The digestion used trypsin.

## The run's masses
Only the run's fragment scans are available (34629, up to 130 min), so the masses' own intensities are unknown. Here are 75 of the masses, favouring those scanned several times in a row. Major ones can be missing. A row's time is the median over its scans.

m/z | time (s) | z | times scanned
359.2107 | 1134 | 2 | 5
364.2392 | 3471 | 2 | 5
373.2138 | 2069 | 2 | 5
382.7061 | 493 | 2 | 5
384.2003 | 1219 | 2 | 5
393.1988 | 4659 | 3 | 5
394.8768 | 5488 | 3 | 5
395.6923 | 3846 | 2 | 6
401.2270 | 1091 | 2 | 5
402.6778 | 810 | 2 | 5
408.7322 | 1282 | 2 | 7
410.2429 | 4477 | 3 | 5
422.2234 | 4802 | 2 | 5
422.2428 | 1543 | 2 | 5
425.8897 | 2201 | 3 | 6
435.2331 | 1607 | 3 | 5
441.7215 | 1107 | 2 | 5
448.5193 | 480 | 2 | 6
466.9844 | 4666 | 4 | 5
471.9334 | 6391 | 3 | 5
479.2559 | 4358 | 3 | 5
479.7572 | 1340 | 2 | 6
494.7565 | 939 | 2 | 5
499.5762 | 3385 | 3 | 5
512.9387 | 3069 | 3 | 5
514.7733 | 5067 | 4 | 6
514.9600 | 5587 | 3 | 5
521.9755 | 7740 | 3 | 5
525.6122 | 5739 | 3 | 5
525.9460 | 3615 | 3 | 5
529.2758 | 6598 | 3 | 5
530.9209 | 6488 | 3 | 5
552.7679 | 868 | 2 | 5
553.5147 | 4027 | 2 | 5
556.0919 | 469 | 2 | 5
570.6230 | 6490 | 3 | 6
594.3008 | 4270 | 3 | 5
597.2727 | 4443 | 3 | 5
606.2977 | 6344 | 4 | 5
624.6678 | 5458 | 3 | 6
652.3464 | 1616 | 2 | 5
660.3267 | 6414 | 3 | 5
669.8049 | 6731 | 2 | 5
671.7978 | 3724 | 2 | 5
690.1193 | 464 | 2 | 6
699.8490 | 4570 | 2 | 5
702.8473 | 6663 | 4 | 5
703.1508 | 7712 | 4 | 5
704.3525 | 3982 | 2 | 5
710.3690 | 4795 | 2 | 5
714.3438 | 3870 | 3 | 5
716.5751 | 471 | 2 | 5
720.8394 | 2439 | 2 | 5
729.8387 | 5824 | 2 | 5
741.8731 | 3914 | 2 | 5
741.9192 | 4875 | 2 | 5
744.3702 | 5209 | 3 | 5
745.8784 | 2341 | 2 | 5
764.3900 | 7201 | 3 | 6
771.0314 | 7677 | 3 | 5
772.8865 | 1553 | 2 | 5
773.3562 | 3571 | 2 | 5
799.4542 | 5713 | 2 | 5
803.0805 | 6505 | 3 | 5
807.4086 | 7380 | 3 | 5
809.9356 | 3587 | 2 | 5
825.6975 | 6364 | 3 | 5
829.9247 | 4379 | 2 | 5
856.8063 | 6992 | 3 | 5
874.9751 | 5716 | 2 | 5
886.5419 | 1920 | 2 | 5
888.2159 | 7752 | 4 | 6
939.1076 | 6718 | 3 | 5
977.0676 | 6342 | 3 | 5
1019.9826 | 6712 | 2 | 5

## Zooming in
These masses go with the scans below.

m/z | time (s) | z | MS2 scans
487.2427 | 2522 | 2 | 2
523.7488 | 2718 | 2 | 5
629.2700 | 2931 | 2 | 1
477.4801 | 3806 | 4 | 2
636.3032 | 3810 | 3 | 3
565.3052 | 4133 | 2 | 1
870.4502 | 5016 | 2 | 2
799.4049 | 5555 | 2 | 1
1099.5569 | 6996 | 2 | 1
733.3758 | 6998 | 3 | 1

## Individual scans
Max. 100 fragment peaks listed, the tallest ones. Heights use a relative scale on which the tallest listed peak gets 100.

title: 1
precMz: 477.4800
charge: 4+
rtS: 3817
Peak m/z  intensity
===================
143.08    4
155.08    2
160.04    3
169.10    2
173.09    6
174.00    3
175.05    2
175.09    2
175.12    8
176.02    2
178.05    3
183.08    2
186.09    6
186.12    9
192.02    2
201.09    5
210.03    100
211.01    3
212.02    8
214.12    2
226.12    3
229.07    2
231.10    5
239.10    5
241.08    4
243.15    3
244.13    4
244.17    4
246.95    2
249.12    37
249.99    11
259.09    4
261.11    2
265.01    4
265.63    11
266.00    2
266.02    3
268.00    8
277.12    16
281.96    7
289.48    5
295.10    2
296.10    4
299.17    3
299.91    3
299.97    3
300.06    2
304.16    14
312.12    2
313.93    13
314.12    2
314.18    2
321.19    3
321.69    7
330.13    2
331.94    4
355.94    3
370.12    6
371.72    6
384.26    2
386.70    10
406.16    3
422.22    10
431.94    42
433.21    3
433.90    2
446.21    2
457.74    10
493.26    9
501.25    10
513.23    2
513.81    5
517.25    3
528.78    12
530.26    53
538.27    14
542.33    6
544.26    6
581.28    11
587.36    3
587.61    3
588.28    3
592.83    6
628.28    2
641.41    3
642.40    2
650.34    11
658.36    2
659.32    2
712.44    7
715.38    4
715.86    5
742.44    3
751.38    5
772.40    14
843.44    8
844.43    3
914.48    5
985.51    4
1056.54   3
Labelled peaks: [(175.12, "y1 +R"), (304.16, "y2 +E"), (433.21, "y3 +E"), (530.26, "y4 +P"), (265.63, "y4++"), (658.36, "y5 +K"), (715.38, "y6 +G"), (772.40, "y7 +G"), (386.70, "y7++"), (843.44, "y8 +A"), (422.22, "y8++"), (914.48, "y9 +A"), (457.74, "y9++"), (985.51, "y10 +A"), (493.26, "y10++"), (1056.54, "y11 +A"), (528.78, "y11++"), (592.83, "y12++ +K"), (650.34, "y13++ +D"), (433.90, "y13+++"), (715.86, "y14++ +M"), (751.38, "y15++ +A"), (501.25, "y15+++"), (544.26, "y16+++ +E"), (277.12, "b2 +FE"), (406.16, "b3 +E"), (513.23, "y4-NH3"), (249.12, "a2"), (143.08, "internal AA"), (173.09, "internal EA-CO"), (183.08, "internal EA-H2O"), (186.12, "internal GK"), (201.09, "internal EA"), (214.12, "internal AAA"), (231.10, "internal EE-CO"), (241.08, "internal EE-H2O"), (243.15, "internal GGK"), (244.13, "internal DK"), (259.09, "internal EE"), (312.12, "internal EEA-H2O"), (314.18, "internal AGGK"), (330.13, "internal EEA"), (446.21, "internal AMDK")]
First choice: FEEAMDKAAAAGGKPEER, 99%

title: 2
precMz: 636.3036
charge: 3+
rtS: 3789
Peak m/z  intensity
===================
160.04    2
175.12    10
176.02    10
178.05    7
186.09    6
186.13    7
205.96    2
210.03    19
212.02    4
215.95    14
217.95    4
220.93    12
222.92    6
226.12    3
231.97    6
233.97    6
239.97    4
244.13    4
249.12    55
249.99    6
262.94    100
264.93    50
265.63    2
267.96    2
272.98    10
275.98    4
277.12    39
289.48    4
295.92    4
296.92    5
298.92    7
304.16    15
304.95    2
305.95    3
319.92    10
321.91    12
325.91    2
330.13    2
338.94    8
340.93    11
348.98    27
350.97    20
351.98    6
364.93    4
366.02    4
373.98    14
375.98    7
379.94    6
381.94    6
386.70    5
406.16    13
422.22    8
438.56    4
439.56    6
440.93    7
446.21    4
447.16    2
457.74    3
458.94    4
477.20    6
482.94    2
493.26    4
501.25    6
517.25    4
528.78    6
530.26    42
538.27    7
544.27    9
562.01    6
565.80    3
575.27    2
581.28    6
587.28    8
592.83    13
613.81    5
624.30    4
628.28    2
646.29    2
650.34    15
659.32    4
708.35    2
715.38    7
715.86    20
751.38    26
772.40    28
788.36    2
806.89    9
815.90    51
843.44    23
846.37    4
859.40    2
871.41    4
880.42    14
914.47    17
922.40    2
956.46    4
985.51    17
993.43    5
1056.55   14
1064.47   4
Same neutral mass as scan 1, at another charge and at about the same time. The peaks in common include scan 1's y11, y11++, y12++, y13++, y14++, y15++, y15+++ and y16+++.
Labelled peaks: [(175.12, "y1 +R"), (304.16, "y2 +E"), (530.26, "y4 +PE"), (265.63, "y4++"), (715.38, "y6 +GK"), (772.40, "y7 +G"), (386.70, "y7++"), (843.44, "y8 +A"), (422.22, "y8++"), (914.47, "y9 +A"), (457.74, "y9++"), (985.51, "y10 +A"), (493.26, "y10++"), (1056.55, "y11 +A"), (528.78, "y11++"), (592.83, "y12++ +K"), (650.34, "y13++ +D"), (715.86, "y14++ +M"), (751.38, "y15++ +A"), (501.25, "y15+++"), (815.90, "y16++ +E"), (544.27, "y16+++"), (880.42, "y17++ +E"), (587.28, "y17+++"), (277.12, "b2 +FE"), (406.16, "b3 +E"), (477.20, "b4 +A"), (922.40, "b8"), (993.43, "b9 +A"), (1064.47, "b10 +A"), (806.89, "y16-H2O++"), (871.41, "y17-H2O++"), (249.12, "a2"), (186.13, "internal GK"), (244.13, "internal DK"), (330.13, "internal EEA"), (446.21, "internal AMDK"), (447.16, "internal EAMD")]
First choice: FEEAMDKAAAAGGKPEER, 99%

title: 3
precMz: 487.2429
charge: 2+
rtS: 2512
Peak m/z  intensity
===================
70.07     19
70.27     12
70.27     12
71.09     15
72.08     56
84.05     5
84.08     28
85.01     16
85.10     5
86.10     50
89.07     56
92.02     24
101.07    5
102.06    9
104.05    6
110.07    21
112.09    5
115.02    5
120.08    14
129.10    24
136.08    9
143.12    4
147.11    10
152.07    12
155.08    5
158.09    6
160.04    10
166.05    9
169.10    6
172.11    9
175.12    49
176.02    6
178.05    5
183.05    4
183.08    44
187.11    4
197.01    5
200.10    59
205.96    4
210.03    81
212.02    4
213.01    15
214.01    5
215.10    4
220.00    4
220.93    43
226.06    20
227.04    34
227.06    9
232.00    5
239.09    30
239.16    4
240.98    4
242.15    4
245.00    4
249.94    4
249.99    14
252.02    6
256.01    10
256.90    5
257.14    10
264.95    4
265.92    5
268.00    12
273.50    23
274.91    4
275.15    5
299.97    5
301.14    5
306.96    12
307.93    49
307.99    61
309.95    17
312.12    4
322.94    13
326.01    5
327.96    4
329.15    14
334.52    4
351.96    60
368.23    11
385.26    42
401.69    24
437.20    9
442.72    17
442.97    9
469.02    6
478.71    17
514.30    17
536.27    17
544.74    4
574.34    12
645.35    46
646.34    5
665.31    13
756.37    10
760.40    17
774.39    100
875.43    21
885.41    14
Labelled peaks: [(175.12, "y1 +R"), (385.26, "y3 +PL"), (514.30, "y4 +E"), (645.35, "y5 +M"), (774.39, "y6 +E"), (200.10, "b2 +AQ"), (329.15, "b3 +E"), (158.09, "y1-NH3"), (368.23, "y3-NH3"), (756.37, "y6-H2O"), (442.72, "y7-H2O++"), (183.08, "b2-NH3"), (312.12, "b3-NH3"), (172.11, "a2"), (70.07, "imm. P"), (84.05, "imm. E-H2O"), (86.10, "imm. L/I"), (101.07, "imm. Q"), (102.06, "imm. E"), (104.05, "imm. M"), (112.09, "imm. R-NH3")]
First choice: AQEMEPLR, 99%

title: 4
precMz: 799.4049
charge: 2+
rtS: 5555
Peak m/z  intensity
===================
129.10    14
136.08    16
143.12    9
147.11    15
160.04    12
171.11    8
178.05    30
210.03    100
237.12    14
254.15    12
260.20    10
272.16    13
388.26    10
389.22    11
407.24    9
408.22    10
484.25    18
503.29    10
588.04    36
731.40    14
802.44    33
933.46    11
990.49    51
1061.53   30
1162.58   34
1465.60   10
Labelled peaks: [(147.11, "y1 +K"), (260.20, "y2 +I"), (388.26, "y4 +AG"), (503.29, "y5 +D"), (731.40, "y7 +LD"), (802.44, "y8 +A"), (933.46, "y9 +M"), (990.49, "y10 +G"), (1061.53, "y11 +A"), (1162.58, "y12 +T"), (171.11, "b2 +LG"), (272.16, "b3 +T"), (129.10, "y1-H2O"), (254.15, "b3-H2O"), (143.12, "a2"), (136.08, "imm. Y")]
First choice: LGTYTAGMALDDAGIK isolated at M+1, 99%

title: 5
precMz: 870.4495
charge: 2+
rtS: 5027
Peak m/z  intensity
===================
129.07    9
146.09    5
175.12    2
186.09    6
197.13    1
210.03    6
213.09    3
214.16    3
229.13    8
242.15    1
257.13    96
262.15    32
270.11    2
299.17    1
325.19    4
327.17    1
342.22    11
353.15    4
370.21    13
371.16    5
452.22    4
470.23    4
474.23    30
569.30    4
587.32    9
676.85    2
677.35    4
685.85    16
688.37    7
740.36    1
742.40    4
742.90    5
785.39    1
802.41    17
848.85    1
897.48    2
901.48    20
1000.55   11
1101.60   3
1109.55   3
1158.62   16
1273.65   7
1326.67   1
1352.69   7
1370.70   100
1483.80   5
Labelled peaks: [(175.12, "y1 +R"), (262.15, "y2 +S"), (474.23, "y4 +PD"), (587.32, "y5 +L"), (688.37, "y6 +T"), (802.41, "y7 +N"), (901.48, "y8 +V"), (1000.55, "y9 +V"), (1101.60, "y10 +T"), (1158.62, "y11 +G"), (1273.65, "y12 +D"), (1370.70, "y13 +P"), (685.85, "y13++"), (1483.80, "y14 +L"), (742.40, "y14++"), (129.07, "b2 +AG"), (257.13, "b3 +Q"), (370.21, "b4 +L"), (740.36, "b8"), (1352.69, "y13-H2O"), (676.85, "y13-H2O++"), (677.35, "y13-NH3++"), (229.13, "a3"), (342.22, "a4"), (186.09, "internal GQ"), (213.09, "internal PD"), (214.16, "internal QL-CO"), (242.15, "internal QL"), (270.11, "internal PDG"), (299.17, "internal GQL"), (371.16, "internal PDGT"), (470.23, "internal PDGTV"), (569.30, "internal PDGTVV"), (742.90, "y14++ isotope")]
First choice: AGQLPDGTVVNTLPDSR, 99%

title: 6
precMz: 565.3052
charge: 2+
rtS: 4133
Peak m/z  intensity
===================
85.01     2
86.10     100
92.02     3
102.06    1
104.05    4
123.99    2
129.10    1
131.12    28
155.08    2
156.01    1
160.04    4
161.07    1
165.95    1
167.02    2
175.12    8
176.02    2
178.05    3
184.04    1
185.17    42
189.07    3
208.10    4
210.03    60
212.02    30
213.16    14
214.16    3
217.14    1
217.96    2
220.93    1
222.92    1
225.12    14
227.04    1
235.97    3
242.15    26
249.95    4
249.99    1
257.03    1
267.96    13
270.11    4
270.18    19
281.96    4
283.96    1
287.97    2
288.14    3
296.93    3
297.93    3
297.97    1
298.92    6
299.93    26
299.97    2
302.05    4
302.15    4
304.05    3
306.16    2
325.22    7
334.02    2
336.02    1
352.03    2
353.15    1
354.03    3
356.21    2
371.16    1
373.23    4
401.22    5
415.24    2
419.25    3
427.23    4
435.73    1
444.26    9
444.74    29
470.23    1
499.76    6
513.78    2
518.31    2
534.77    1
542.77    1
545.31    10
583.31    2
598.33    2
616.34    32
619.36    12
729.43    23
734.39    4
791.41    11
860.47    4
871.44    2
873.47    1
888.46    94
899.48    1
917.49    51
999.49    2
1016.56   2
Labelled peaks: [(175.12, "y1 +R"), (306.16, "y2 +M"), (419.25, "y3 +L"), (518.31, "y4 +V"), (619.36, "y5 +T"), (734.39, "y6 +D"), (791.41, "y7 +G"), (888.46, "y8 +P"), (444.74, "y8++"), (242.15, "b2 +IQ"), (871.44, "y8-NH3"), (435.73, "y8-H2O++"), (999.49, "y9-NH3"), (499.76, "y9-H2O++"), (225.12, "b2-NH3"), (214.16, "a2"), (270.11, "internal PGD"), (371.16, "internal PGDT"), (470.23, "internal PGDTV"), (583.31, "internal PGDTVL"), (86.10, "imm. L/I"), (104.05, "imm. M")]
First choice: IQPGDTVLMR, 99%
Looks chimeric with: LVGMIATPATR, charge 2, m/z 565.32; its peaks: b2 213.16, b3 270.18, b4 401.22, y4 444.26, y5 545.31, y6 616.34, y7 729.43, y8 860.47, y9 917.49, y10 1016.56

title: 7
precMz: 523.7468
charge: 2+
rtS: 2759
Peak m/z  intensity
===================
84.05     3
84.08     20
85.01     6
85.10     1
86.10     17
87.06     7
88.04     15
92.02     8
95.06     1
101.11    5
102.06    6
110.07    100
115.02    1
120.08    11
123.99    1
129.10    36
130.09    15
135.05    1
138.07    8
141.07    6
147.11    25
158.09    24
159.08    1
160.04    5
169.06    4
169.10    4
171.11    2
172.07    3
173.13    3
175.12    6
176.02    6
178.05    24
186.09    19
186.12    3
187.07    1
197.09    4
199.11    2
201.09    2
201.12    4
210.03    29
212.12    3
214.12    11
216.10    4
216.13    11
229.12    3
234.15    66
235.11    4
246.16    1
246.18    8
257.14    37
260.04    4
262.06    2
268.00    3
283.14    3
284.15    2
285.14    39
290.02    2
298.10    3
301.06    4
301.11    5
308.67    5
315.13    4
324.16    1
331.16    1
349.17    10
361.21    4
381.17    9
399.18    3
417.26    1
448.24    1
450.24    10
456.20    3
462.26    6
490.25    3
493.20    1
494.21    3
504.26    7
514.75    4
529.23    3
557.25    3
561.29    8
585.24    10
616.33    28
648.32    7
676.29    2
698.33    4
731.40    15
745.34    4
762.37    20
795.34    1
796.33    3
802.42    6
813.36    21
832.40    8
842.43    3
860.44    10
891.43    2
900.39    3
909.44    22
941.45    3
Labelled peaks: [(147.11, "y1 +K"), (234.15, "y2 +S"), (349.17, "y3 +D"), (462.26, "y4 +L"), (648.32, "y6 +GE"), (762.37, "y7 +N"), (909.44, "y8 +F"), (285.14, "b2 +HF"), (399.18, "b3 +N"), (456.20, "b4 +G"), (585.24, "b5 +E"), (698.33, "b6 +L"), (813.36, "b7 +D"), (900.39, "b8 +S"), (129.10, "y1-H2O"), (130.09, "y1-NH3"), (216.13, "y2-H2O"), (331.16, "y3-H2O"), (745.34, "y7-NH3"), (891.43, "y8-H2O"), (381.17, "b3-H2O"), (795.34, "b7-H2O"), (796.33, "b7-NH3"), (257.14, "a2"), (557.25, "a5"), (514.75, "p-H2O++"), (159.08, "internal GE-CO"), (169.06, "internal GE-H2O"), (172.07, "internal NG"), (187.07, "internal GE"), (201.12, "internal LD-CO"), (229.12, "internal LD"), (301.11, "internal NGE"), (84.05, "imm. E-H2O"), (84.08, "imm. K-NH3"), (86.10, "imm. L/I"), (87.06, "imm. N"), (88.04, "imm. D"), (101.11, "imm. K"), (102.06, "imm. E"), (110.07, "imm. H"), (120.08, "imm. F")]
First choice: HFNGELDSK, 99%

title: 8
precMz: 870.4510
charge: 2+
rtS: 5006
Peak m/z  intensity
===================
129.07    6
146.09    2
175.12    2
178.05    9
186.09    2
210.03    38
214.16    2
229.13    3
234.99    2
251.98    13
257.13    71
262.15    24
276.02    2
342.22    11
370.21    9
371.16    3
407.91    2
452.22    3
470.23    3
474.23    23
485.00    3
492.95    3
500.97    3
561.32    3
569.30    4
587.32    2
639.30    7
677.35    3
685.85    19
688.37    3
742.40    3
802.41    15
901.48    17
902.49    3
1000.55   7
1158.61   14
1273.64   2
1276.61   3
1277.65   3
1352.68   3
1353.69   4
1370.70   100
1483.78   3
Same precursor as scan 5 and at about the same time. The peaks in common include that scan's y8, y9, y11, y12, y13, y13++, y14 and y14++.
Labelled peaks: [(175.12, "y1 +R"), (262.15, "y2 +S"), (474.23, "y4 +PD"), (587.32, "y5 +L"), (688.37, "y6 +T"), (802.41, "y7 +N"), (901.48, "y8 +V"), (1000.55, "y9 +V"), (1158.61, "y11 +GT"), (1273.64, "y12 +D"), (1370.70, "y13 +P"), (685.85, "y13++"), (1483.78, "y14 +L"), (742.40, "y14++"), (129.07, "b2 +AG"), (257.13, "b3 +Q"), (370.21, "b4 +L"), (639.30, "b7 +PDG"), (1352.68, "y13-H2O"), (1353.69, "y13-NH3"), (229.13, "a3"), (342.22, "a4"), (186.09, "internal GQ"), (371.16, "internal PDGT"), (470.23, "internal PDGTV"), (569.30, "internal PDGTVV")]
First choice: AGQLPDGTVVNTLPDSR, 99%

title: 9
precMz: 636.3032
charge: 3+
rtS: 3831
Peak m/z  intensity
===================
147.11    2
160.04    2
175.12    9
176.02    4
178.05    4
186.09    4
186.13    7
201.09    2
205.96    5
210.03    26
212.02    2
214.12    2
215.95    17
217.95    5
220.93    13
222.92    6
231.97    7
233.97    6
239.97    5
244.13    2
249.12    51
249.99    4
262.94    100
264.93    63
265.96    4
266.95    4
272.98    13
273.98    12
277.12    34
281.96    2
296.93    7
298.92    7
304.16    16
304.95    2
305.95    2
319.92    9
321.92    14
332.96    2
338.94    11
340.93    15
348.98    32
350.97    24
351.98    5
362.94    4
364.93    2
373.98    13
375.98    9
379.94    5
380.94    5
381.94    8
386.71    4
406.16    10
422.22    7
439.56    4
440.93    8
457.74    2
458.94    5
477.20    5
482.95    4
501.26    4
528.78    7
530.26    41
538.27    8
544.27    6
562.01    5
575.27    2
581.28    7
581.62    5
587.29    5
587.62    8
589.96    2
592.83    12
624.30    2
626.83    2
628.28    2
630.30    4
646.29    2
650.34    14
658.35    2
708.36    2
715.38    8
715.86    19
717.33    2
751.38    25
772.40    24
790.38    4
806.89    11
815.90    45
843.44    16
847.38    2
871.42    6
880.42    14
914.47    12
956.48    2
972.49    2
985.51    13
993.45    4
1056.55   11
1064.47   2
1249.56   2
Same precursor as scan 2. Recurring here: that scan's y13++, y14++, y15++, y15+++, y16++, y16+++, y17++ and y17+++.
Labelled peaks: [(175.12, "y1 +R"), (304.16, "y2 +E"), (530.26, "y4 +PE"), (658.35, "y5 +K"), (715.38, "y6 +G"), (772.40, "y7 +G"), (386.71, "y7++"), (843.44, "y8 +A"), (422.22, "y8++"), (914.47, "y9 +A"), (457.74, "y9++"), (985.51, "y10 +A"), (1056.55, "y11 +A"), (528.78, "y11++"), (592.83, "y12++ +K"), (650.34, "y13++ +D"), (715.86, "y14++ +M"), (751.38, "y15++ +A"), (501.26, "y15+++"), (815.90, "y16++ +E"), (544.27, "y16+++"), (880.42, "y17++ +E"), (587.29, "y17+++"), (277.12, "b2 +FE"), (406.16, "b3 +E"), (477.20, "b4 +A"), (993.45, "b9"), (1064.47, "b10 +A"), (1249.56, "b13 +AGG"), (806.89, "y16-H2O++"), (871.42, "y17-H2O++"), (249.12, "a2"), (630.30, "p-H2O+++"), (186.13, "internal GK"), (201.09, "internal EA"), (214.12, "internal AAA"), (244.13, "internal DK"), (587.62, "y17+++ isotope")]
First choice: FEEAMDKAAAAGGKPEER, 99%

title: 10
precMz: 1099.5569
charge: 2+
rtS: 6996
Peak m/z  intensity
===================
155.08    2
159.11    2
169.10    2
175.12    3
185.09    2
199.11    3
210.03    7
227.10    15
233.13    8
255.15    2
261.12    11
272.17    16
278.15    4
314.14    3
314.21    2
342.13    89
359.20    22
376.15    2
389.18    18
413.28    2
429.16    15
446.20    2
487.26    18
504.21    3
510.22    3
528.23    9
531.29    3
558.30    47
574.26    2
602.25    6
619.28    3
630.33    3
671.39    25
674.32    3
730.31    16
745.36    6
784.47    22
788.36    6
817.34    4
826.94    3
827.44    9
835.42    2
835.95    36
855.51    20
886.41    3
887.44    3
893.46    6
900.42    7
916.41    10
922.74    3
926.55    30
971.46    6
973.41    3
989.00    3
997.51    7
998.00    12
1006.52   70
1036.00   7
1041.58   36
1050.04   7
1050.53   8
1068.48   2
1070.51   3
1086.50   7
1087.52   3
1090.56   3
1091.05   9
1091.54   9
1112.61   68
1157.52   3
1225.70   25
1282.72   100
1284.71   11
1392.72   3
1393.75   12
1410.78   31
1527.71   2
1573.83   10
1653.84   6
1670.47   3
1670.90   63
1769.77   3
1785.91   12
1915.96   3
Labelled peaks: [(175.12, "y1 +R"), (272.17, "y2 +P"), (359.20, "y3 +S"), (487.26, "y4 +Q"), (558.30, "y5 +A"), (671.39, "y6 +L"), (784.47, "y7 +L"), (855.51, "y8 +A"), (926.55, "y9 +A"), (1041.58, "y10 +D"), (1112.61, "y11 +A"), (1225.70, "y12 +L"), (1282.72, "y13 +G"), (1410.78, "y14 +Q"), (1573.83, "y15 +Y"), (1670.90, "y16 +P"), (835.95, "y16++"), (1785.91, "y17 +D"), (893.46, "y17++"), (1006.52, "y19++ +PE"), (1050.04, "y20++ +S"), (528.23, "b5"), (788.36, "b7 +PY"), (916.41, "b8 +Q"), (1086.50, "b10 +GL"), (255.15, "y2-NH3"), (1393.75, "y14-NH3"), (1653.84, "y16-NH3"), (826.94, "y16-H2O++"), (827.44, "y16-NH3++"), (997.51, "y19-H2O++"), (998.00, "y19-NH3++"), (169.10, "b2-H2O"), (510.22, "b5-H2O"), (159.11, "a2"), (1090.56, "p-H2O++"), (1091.05, "p-NH3++"), (185.09, "internal SP"), (199.11, "internal PE-CO"), (227.10, "internal PE"), (233.13, "internal PY-CO"), (261.12, "internal PY"), (314.14, "internal SPE"), (342.13, "internal PED"), (376.15, "internal DPY"), (389.18, "internal PYQ"), (429.16, "internal SPED"), (446.20, "internal PYQG"), (504.21, "internal DPYQ"), (602.25, "internal PEDPY"), (630.33, "internal PYQGLA"), (730.31, "internal PEDPYQ")]
First choice: VSPEDPYQGLADAALLAQSPR, 99%

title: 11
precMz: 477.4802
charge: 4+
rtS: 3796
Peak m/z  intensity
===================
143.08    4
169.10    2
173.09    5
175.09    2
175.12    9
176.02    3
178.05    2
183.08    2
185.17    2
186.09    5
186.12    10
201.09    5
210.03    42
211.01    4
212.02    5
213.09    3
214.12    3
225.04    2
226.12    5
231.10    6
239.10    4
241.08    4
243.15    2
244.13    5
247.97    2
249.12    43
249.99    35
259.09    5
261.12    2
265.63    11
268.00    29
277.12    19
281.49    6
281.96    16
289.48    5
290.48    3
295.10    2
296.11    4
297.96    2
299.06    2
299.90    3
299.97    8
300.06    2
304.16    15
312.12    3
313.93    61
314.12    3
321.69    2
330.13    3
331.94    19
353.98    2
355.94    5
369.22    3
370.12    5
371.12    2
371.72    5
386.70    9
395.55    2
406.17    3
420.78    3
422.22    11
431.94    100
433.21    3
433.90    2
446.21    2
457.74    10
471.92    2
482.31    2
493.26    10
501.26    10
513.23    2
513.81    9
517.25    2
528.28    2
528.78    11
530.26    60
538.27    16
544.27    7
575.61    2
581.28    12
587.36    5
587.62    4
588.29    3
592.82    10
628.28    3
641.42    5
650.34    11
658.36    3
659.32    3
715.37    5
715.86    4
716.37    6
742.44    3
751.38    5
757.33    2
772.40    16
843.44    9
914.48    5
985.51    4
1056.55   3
The same precursor as scan 1 and at about the same time. The peaks in common include scan 1's y11++, y12++, y13++, y13+++, y14++, y15++, y15+++ and y16+++.
Labelled peaks: [(175.12, "y1 +R"), (304.16, "y2 +E"), (433.21, "y3 +E"), (530.26, "y4 +P"), (265.63, "y4++"), (658.36, "y5 +K"), (715.37, "y6 +G"), (772.40, "y7 +G"), (386.70, "y7++"), (843.44, "y8 +A"), (422.22, "y8++"), (914.48, "y9 +A"), (457.74, "y9++"), (985.51, "y10 +A"), (493.26, "y10++"), (1056.55, "y11 +A"), (528.78, "y11++"), (592.82, "y12++ +K"), (395.55, "y12+++"), (650.34, "y13++ +D"), (433.90, "y13+++"), (715.86, "y14++ +M"), (751.38, "y15++ +A"), (501.26, "y15+++"), (544.27, "y16+++ +E"), (277.12, "b2 +FE"), (406.17, "b3 +E"), (513.23, "y4-NH3"), (249.12, "a2"), (214.12, "internal AAA"), (243.15, "internal GGK"), (312.12, "internal EEA-H2O"), (330.13, "internal EEA"), (446.21, "internal AMDK"), (716.37, "y14++ isotope")]
First choice: FEEAMDKAAAAGGKPEER, 99%

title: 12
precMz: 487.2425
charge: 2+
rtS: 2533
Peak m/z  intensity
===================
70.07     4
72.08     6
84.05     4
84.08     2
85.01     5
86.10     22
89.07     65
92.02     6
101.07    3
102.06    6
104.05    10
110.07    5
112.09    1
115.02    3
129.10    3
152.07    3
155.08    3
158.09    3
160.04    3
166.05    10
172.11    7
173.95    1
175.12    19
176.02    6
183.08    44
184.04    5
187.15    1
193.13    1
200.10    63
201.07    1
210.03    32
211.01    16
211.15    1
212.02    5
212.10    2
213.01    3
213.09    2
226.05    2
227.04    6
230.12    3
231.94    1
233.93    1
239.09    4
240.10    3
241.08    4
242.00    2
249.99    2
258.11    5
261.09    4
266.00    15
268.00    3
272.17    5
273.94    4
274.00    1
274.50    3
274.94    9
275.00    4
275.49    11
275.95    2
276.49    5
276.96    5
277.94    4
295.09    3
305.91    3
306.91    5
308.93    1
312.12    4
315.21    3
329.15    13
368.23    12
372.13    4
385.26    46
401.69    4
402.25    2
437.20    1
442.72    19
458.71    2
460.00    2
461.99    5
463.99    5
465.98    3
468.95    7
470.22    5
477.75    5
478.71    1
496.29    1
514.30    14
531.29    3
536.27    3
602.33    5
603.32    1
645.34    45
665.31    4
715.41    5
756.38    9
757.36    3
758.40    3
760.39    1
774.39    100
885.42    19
Same precursor as scan 3 and at about the same time. The peaks in common include that scan's b2, b3, y1, y3, y4, y5 and y6.
Labelled peaks: [(175.12, "y1 +R"), (385.26, "y3 +PL"), (514.30, "y4 +E"), (645.34, "y5 +M"), (774.39, "y6 +E"), (200.10, "b2 +AQ"), (329.15, "b3 +E"), (158.09, "y1-NH3"), (368.23, "y3-NH3"), (496.29, "y4-H2O"), (756.38, "y6-H2O"), (757.36, "y6-NH3"), (885.42, "y7-NH3"), (442.72, "y7-H2O++"), (183.08, "b2-NH3"), (312.12, "b3-NH3"), (172.11, "a2"), (211.15, "internal PL"), (230.12, "internal QE-CO"), (240.10, "internal QE-H2O"), (258.11, "internal QE"), (261.09, "internal EM"), (70.07, "imm. P"), (84.05, "imm. E-H2O"), (86.10, "imm. L/I"), (101.07, "imm. Q"), (102.06, "imm. E"), (104.05, "imm. M"), (112.09, "imm. R-NH3")]
First choice: AQEMEPLR, 99%

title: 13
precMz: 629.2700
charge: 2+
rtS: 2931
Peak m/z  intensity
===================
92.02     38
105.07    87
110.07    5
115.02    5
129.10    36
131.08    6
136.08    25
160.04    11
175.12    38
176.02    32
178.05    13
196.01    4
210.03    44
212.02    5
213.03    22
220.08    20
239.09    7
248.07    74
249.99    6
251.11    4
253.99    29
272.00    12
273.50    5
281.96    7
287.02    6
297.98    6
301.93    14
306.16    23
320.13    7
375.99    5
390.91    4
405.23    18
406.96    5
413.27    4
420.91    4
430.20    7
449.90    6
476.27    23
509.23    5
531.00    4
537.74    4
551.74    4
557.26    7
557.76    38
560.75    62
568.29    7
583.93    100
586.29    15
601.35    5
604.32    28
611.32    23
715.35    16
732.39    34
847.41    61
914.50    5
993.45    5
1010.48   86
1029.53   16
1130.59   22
Labelled peaks: [(175.12, "y1 +R"), (306.16, "y2 +M"), (405.23, "y3 +V"), (476.27, "y4 +A"), (604.32, "y5 +Q"), (732.39, "y6 +Q"), (847.41, "y7 +D"), (1010.48, "y8 +Y"), (248.07, "b2 +SC[Carbamidomethyl]"), (715.35, "y6-NH3"), (993.45, "y8-NH3"), (220.08, "a2"), (136.08, "imm. Y")]
First choice: SC[Carbamidomethyl]YDQQAVMR, 99%

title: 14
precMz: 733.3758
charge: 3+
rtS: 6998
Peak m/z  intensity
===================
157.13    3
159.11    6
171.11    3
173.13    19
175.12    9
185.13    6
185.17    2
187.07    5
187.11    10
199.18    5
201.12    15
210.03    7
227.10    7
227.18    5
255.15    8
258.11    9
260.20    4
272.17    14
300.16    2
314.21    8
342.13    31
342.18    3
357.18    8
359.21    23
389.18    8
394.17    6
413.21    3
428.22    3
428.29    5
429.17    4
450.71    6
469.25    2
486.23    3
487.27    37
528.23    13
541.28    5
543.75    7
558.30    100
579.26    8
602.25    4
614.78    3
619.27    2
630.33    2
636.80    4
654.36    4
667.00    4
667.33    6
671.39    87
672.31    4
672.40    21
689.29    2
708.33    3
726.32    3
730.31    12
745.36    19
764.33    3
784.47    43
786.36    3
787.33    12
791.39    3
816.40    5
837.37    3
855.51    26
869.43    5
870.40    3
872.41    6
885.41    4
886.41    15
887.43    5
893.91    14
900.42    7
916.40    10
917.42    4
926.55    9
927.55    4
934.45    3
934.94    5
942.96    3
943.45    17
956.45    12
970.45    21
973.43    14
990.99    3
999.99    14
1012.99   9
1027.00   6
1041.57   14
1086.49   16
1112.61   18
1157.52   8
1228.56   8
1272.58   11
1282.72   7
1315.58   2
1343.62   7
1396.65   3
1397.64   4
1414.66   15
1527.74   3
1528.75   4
The same neutral mass as scan 10, in a different charge state and at about the same time. Shared peaks include scan 10's y5, y6, y7, y8, y9, y10, y11 and y13.
Labelled peaks: [(175.12, "y1 +R"), (272.17, "y2 +P"), (359.21, "y3 +S"), (487.27, "y4 +Q"), (558.30, "y5 +A"), (671.39, "y6 +L"), (784.47, "y7 +L"), (855.51, "y8 +A"), (926.55, "y9 +A"), (1041.57, "y10 +D"), (1112.61, "y11 +A"), (1282.72, "y13 +GL"), (187.11, "b2 +VS"), (413.21, "b4 +PE"), (528.23, "b5 +D"), (916.40, "b8 +PYQ"), (973.43, "b9 +G"), (1272.58, "b12 +LAD"), (1343.62, "b13 +A"), (1414.66, "b14 +A"), (1527.74, "b15 +L"), (255.15, "y2-NH3"), (342.18, "y3-NH3"), (469.25, "y4-H2O"), (541.28, "y5-NH3"), (654.36, "y6-NH3"), (1396.65, "b14-H2O"), (159.11, "a2"), (157.13, "internal LA-CO"), (171.11, "internal GL"), (185.13, "internal LA"), (187.07, "internal AD"), (199.18, "internal LL-CO"), (227.10, "internal PE"), (227.18, "internal LL"), (258.11, "internal ADA"), (300.16, "internal LAD"), (342.13, "internal PED"), (357.18, "internal GLAD"), (389.18, "internal PYQ"), (429.17, "internal SPED"), (602.25, "internal PEDPY"), (630.33, "internal PYQGLA"), (730.31, "internal PEDPYQ"), (1397.64, "b14-H2O isotope"), (1528.75, "b15 isotope")]
First choice: VSPEDPYQGLADAALLAQSPR, 99%

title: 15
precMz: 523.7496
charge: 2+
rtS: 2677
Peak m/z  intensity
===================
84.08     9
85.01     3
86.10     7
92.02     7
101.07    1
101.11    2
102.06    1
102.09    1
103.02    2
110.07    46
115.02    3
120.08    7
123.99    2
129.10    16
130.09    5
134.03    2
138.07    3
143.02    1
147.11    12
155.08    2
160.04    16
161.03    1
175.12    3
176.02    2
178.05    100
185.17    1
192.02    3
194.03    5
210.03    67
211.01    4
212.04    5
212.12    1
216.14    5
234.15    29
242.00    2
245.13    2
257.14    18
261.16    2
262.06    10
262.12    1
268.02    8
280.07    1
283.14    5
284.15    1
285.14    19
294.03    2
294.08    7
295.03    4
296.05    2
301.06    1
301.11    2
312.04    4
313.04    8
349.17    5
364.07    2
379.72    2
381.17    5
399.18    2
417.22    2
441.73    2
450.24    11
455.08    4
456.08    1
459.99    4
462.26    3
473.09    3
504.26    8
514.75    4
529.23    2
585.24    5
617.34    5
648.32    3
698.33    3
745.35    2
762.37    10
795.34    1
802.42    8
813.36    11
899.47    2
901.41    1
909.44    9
The same precursor as scan 7. The peaks in common include that scan's b7, y1, y2, y3, y4, y6, y7 and y8.
Labelled peaks: [(147.11, "y1 +K"), (234.15, "y2 +S"), (349.17, "y3 +D"), (462.26, "y4 +L"), (648.32, "y6 +GE"), (762.37, "y7 +N"), (909.44, "y8 +F"), (285.14, "b2 +HF"), (399.18, "b3 +N"), (585.24, "b5 +GE"), (698.33, "b6 +L"), (813.36, "b7 +D"), (129.10, "y1-H2O"), (130.09, "y1-NH3"), (216.14, "y2-H2O"), (381.17, "b3-H2O"), (795.34, "b7-H2O"), (257.14, "a2"), (514.75, "p-H2O++"), (301.11, "internal NGE"), (84.08, "imm. K-NH3"), (86.10, "imm. L/I"), (101.11, "imm. K"), (102.06, "imm. E"), (110.07, "imm. H"), (120.08, "imm. F")]
First choice: HFNGELDSK, 99%

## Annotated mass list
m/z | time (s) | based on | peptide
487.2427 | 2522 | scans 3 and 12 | AQEMEPLR
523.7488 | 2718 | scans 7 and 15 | HFNGELDSK
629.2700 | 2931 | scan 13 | SC[Carbamidomethyl]YDQQAVMR
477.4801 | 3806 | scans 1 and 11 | FEEAMDKAAAAGGKPEER
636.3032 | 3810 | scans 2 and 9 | FEEAMDKAAAAGGKPEER
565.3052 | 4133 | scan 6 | IQPGDTVLMR
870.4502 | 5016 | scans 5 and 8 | AGQLPDGTVVNTLPDSR
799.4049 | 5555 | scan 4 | LGTYTAGMALDDAGIK isolated at M+1
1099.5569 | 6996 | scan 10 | VSPEDPYQGLADAALLAQSPR
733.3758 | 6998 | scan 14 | VSPEDPYQGLADAALLAQSPR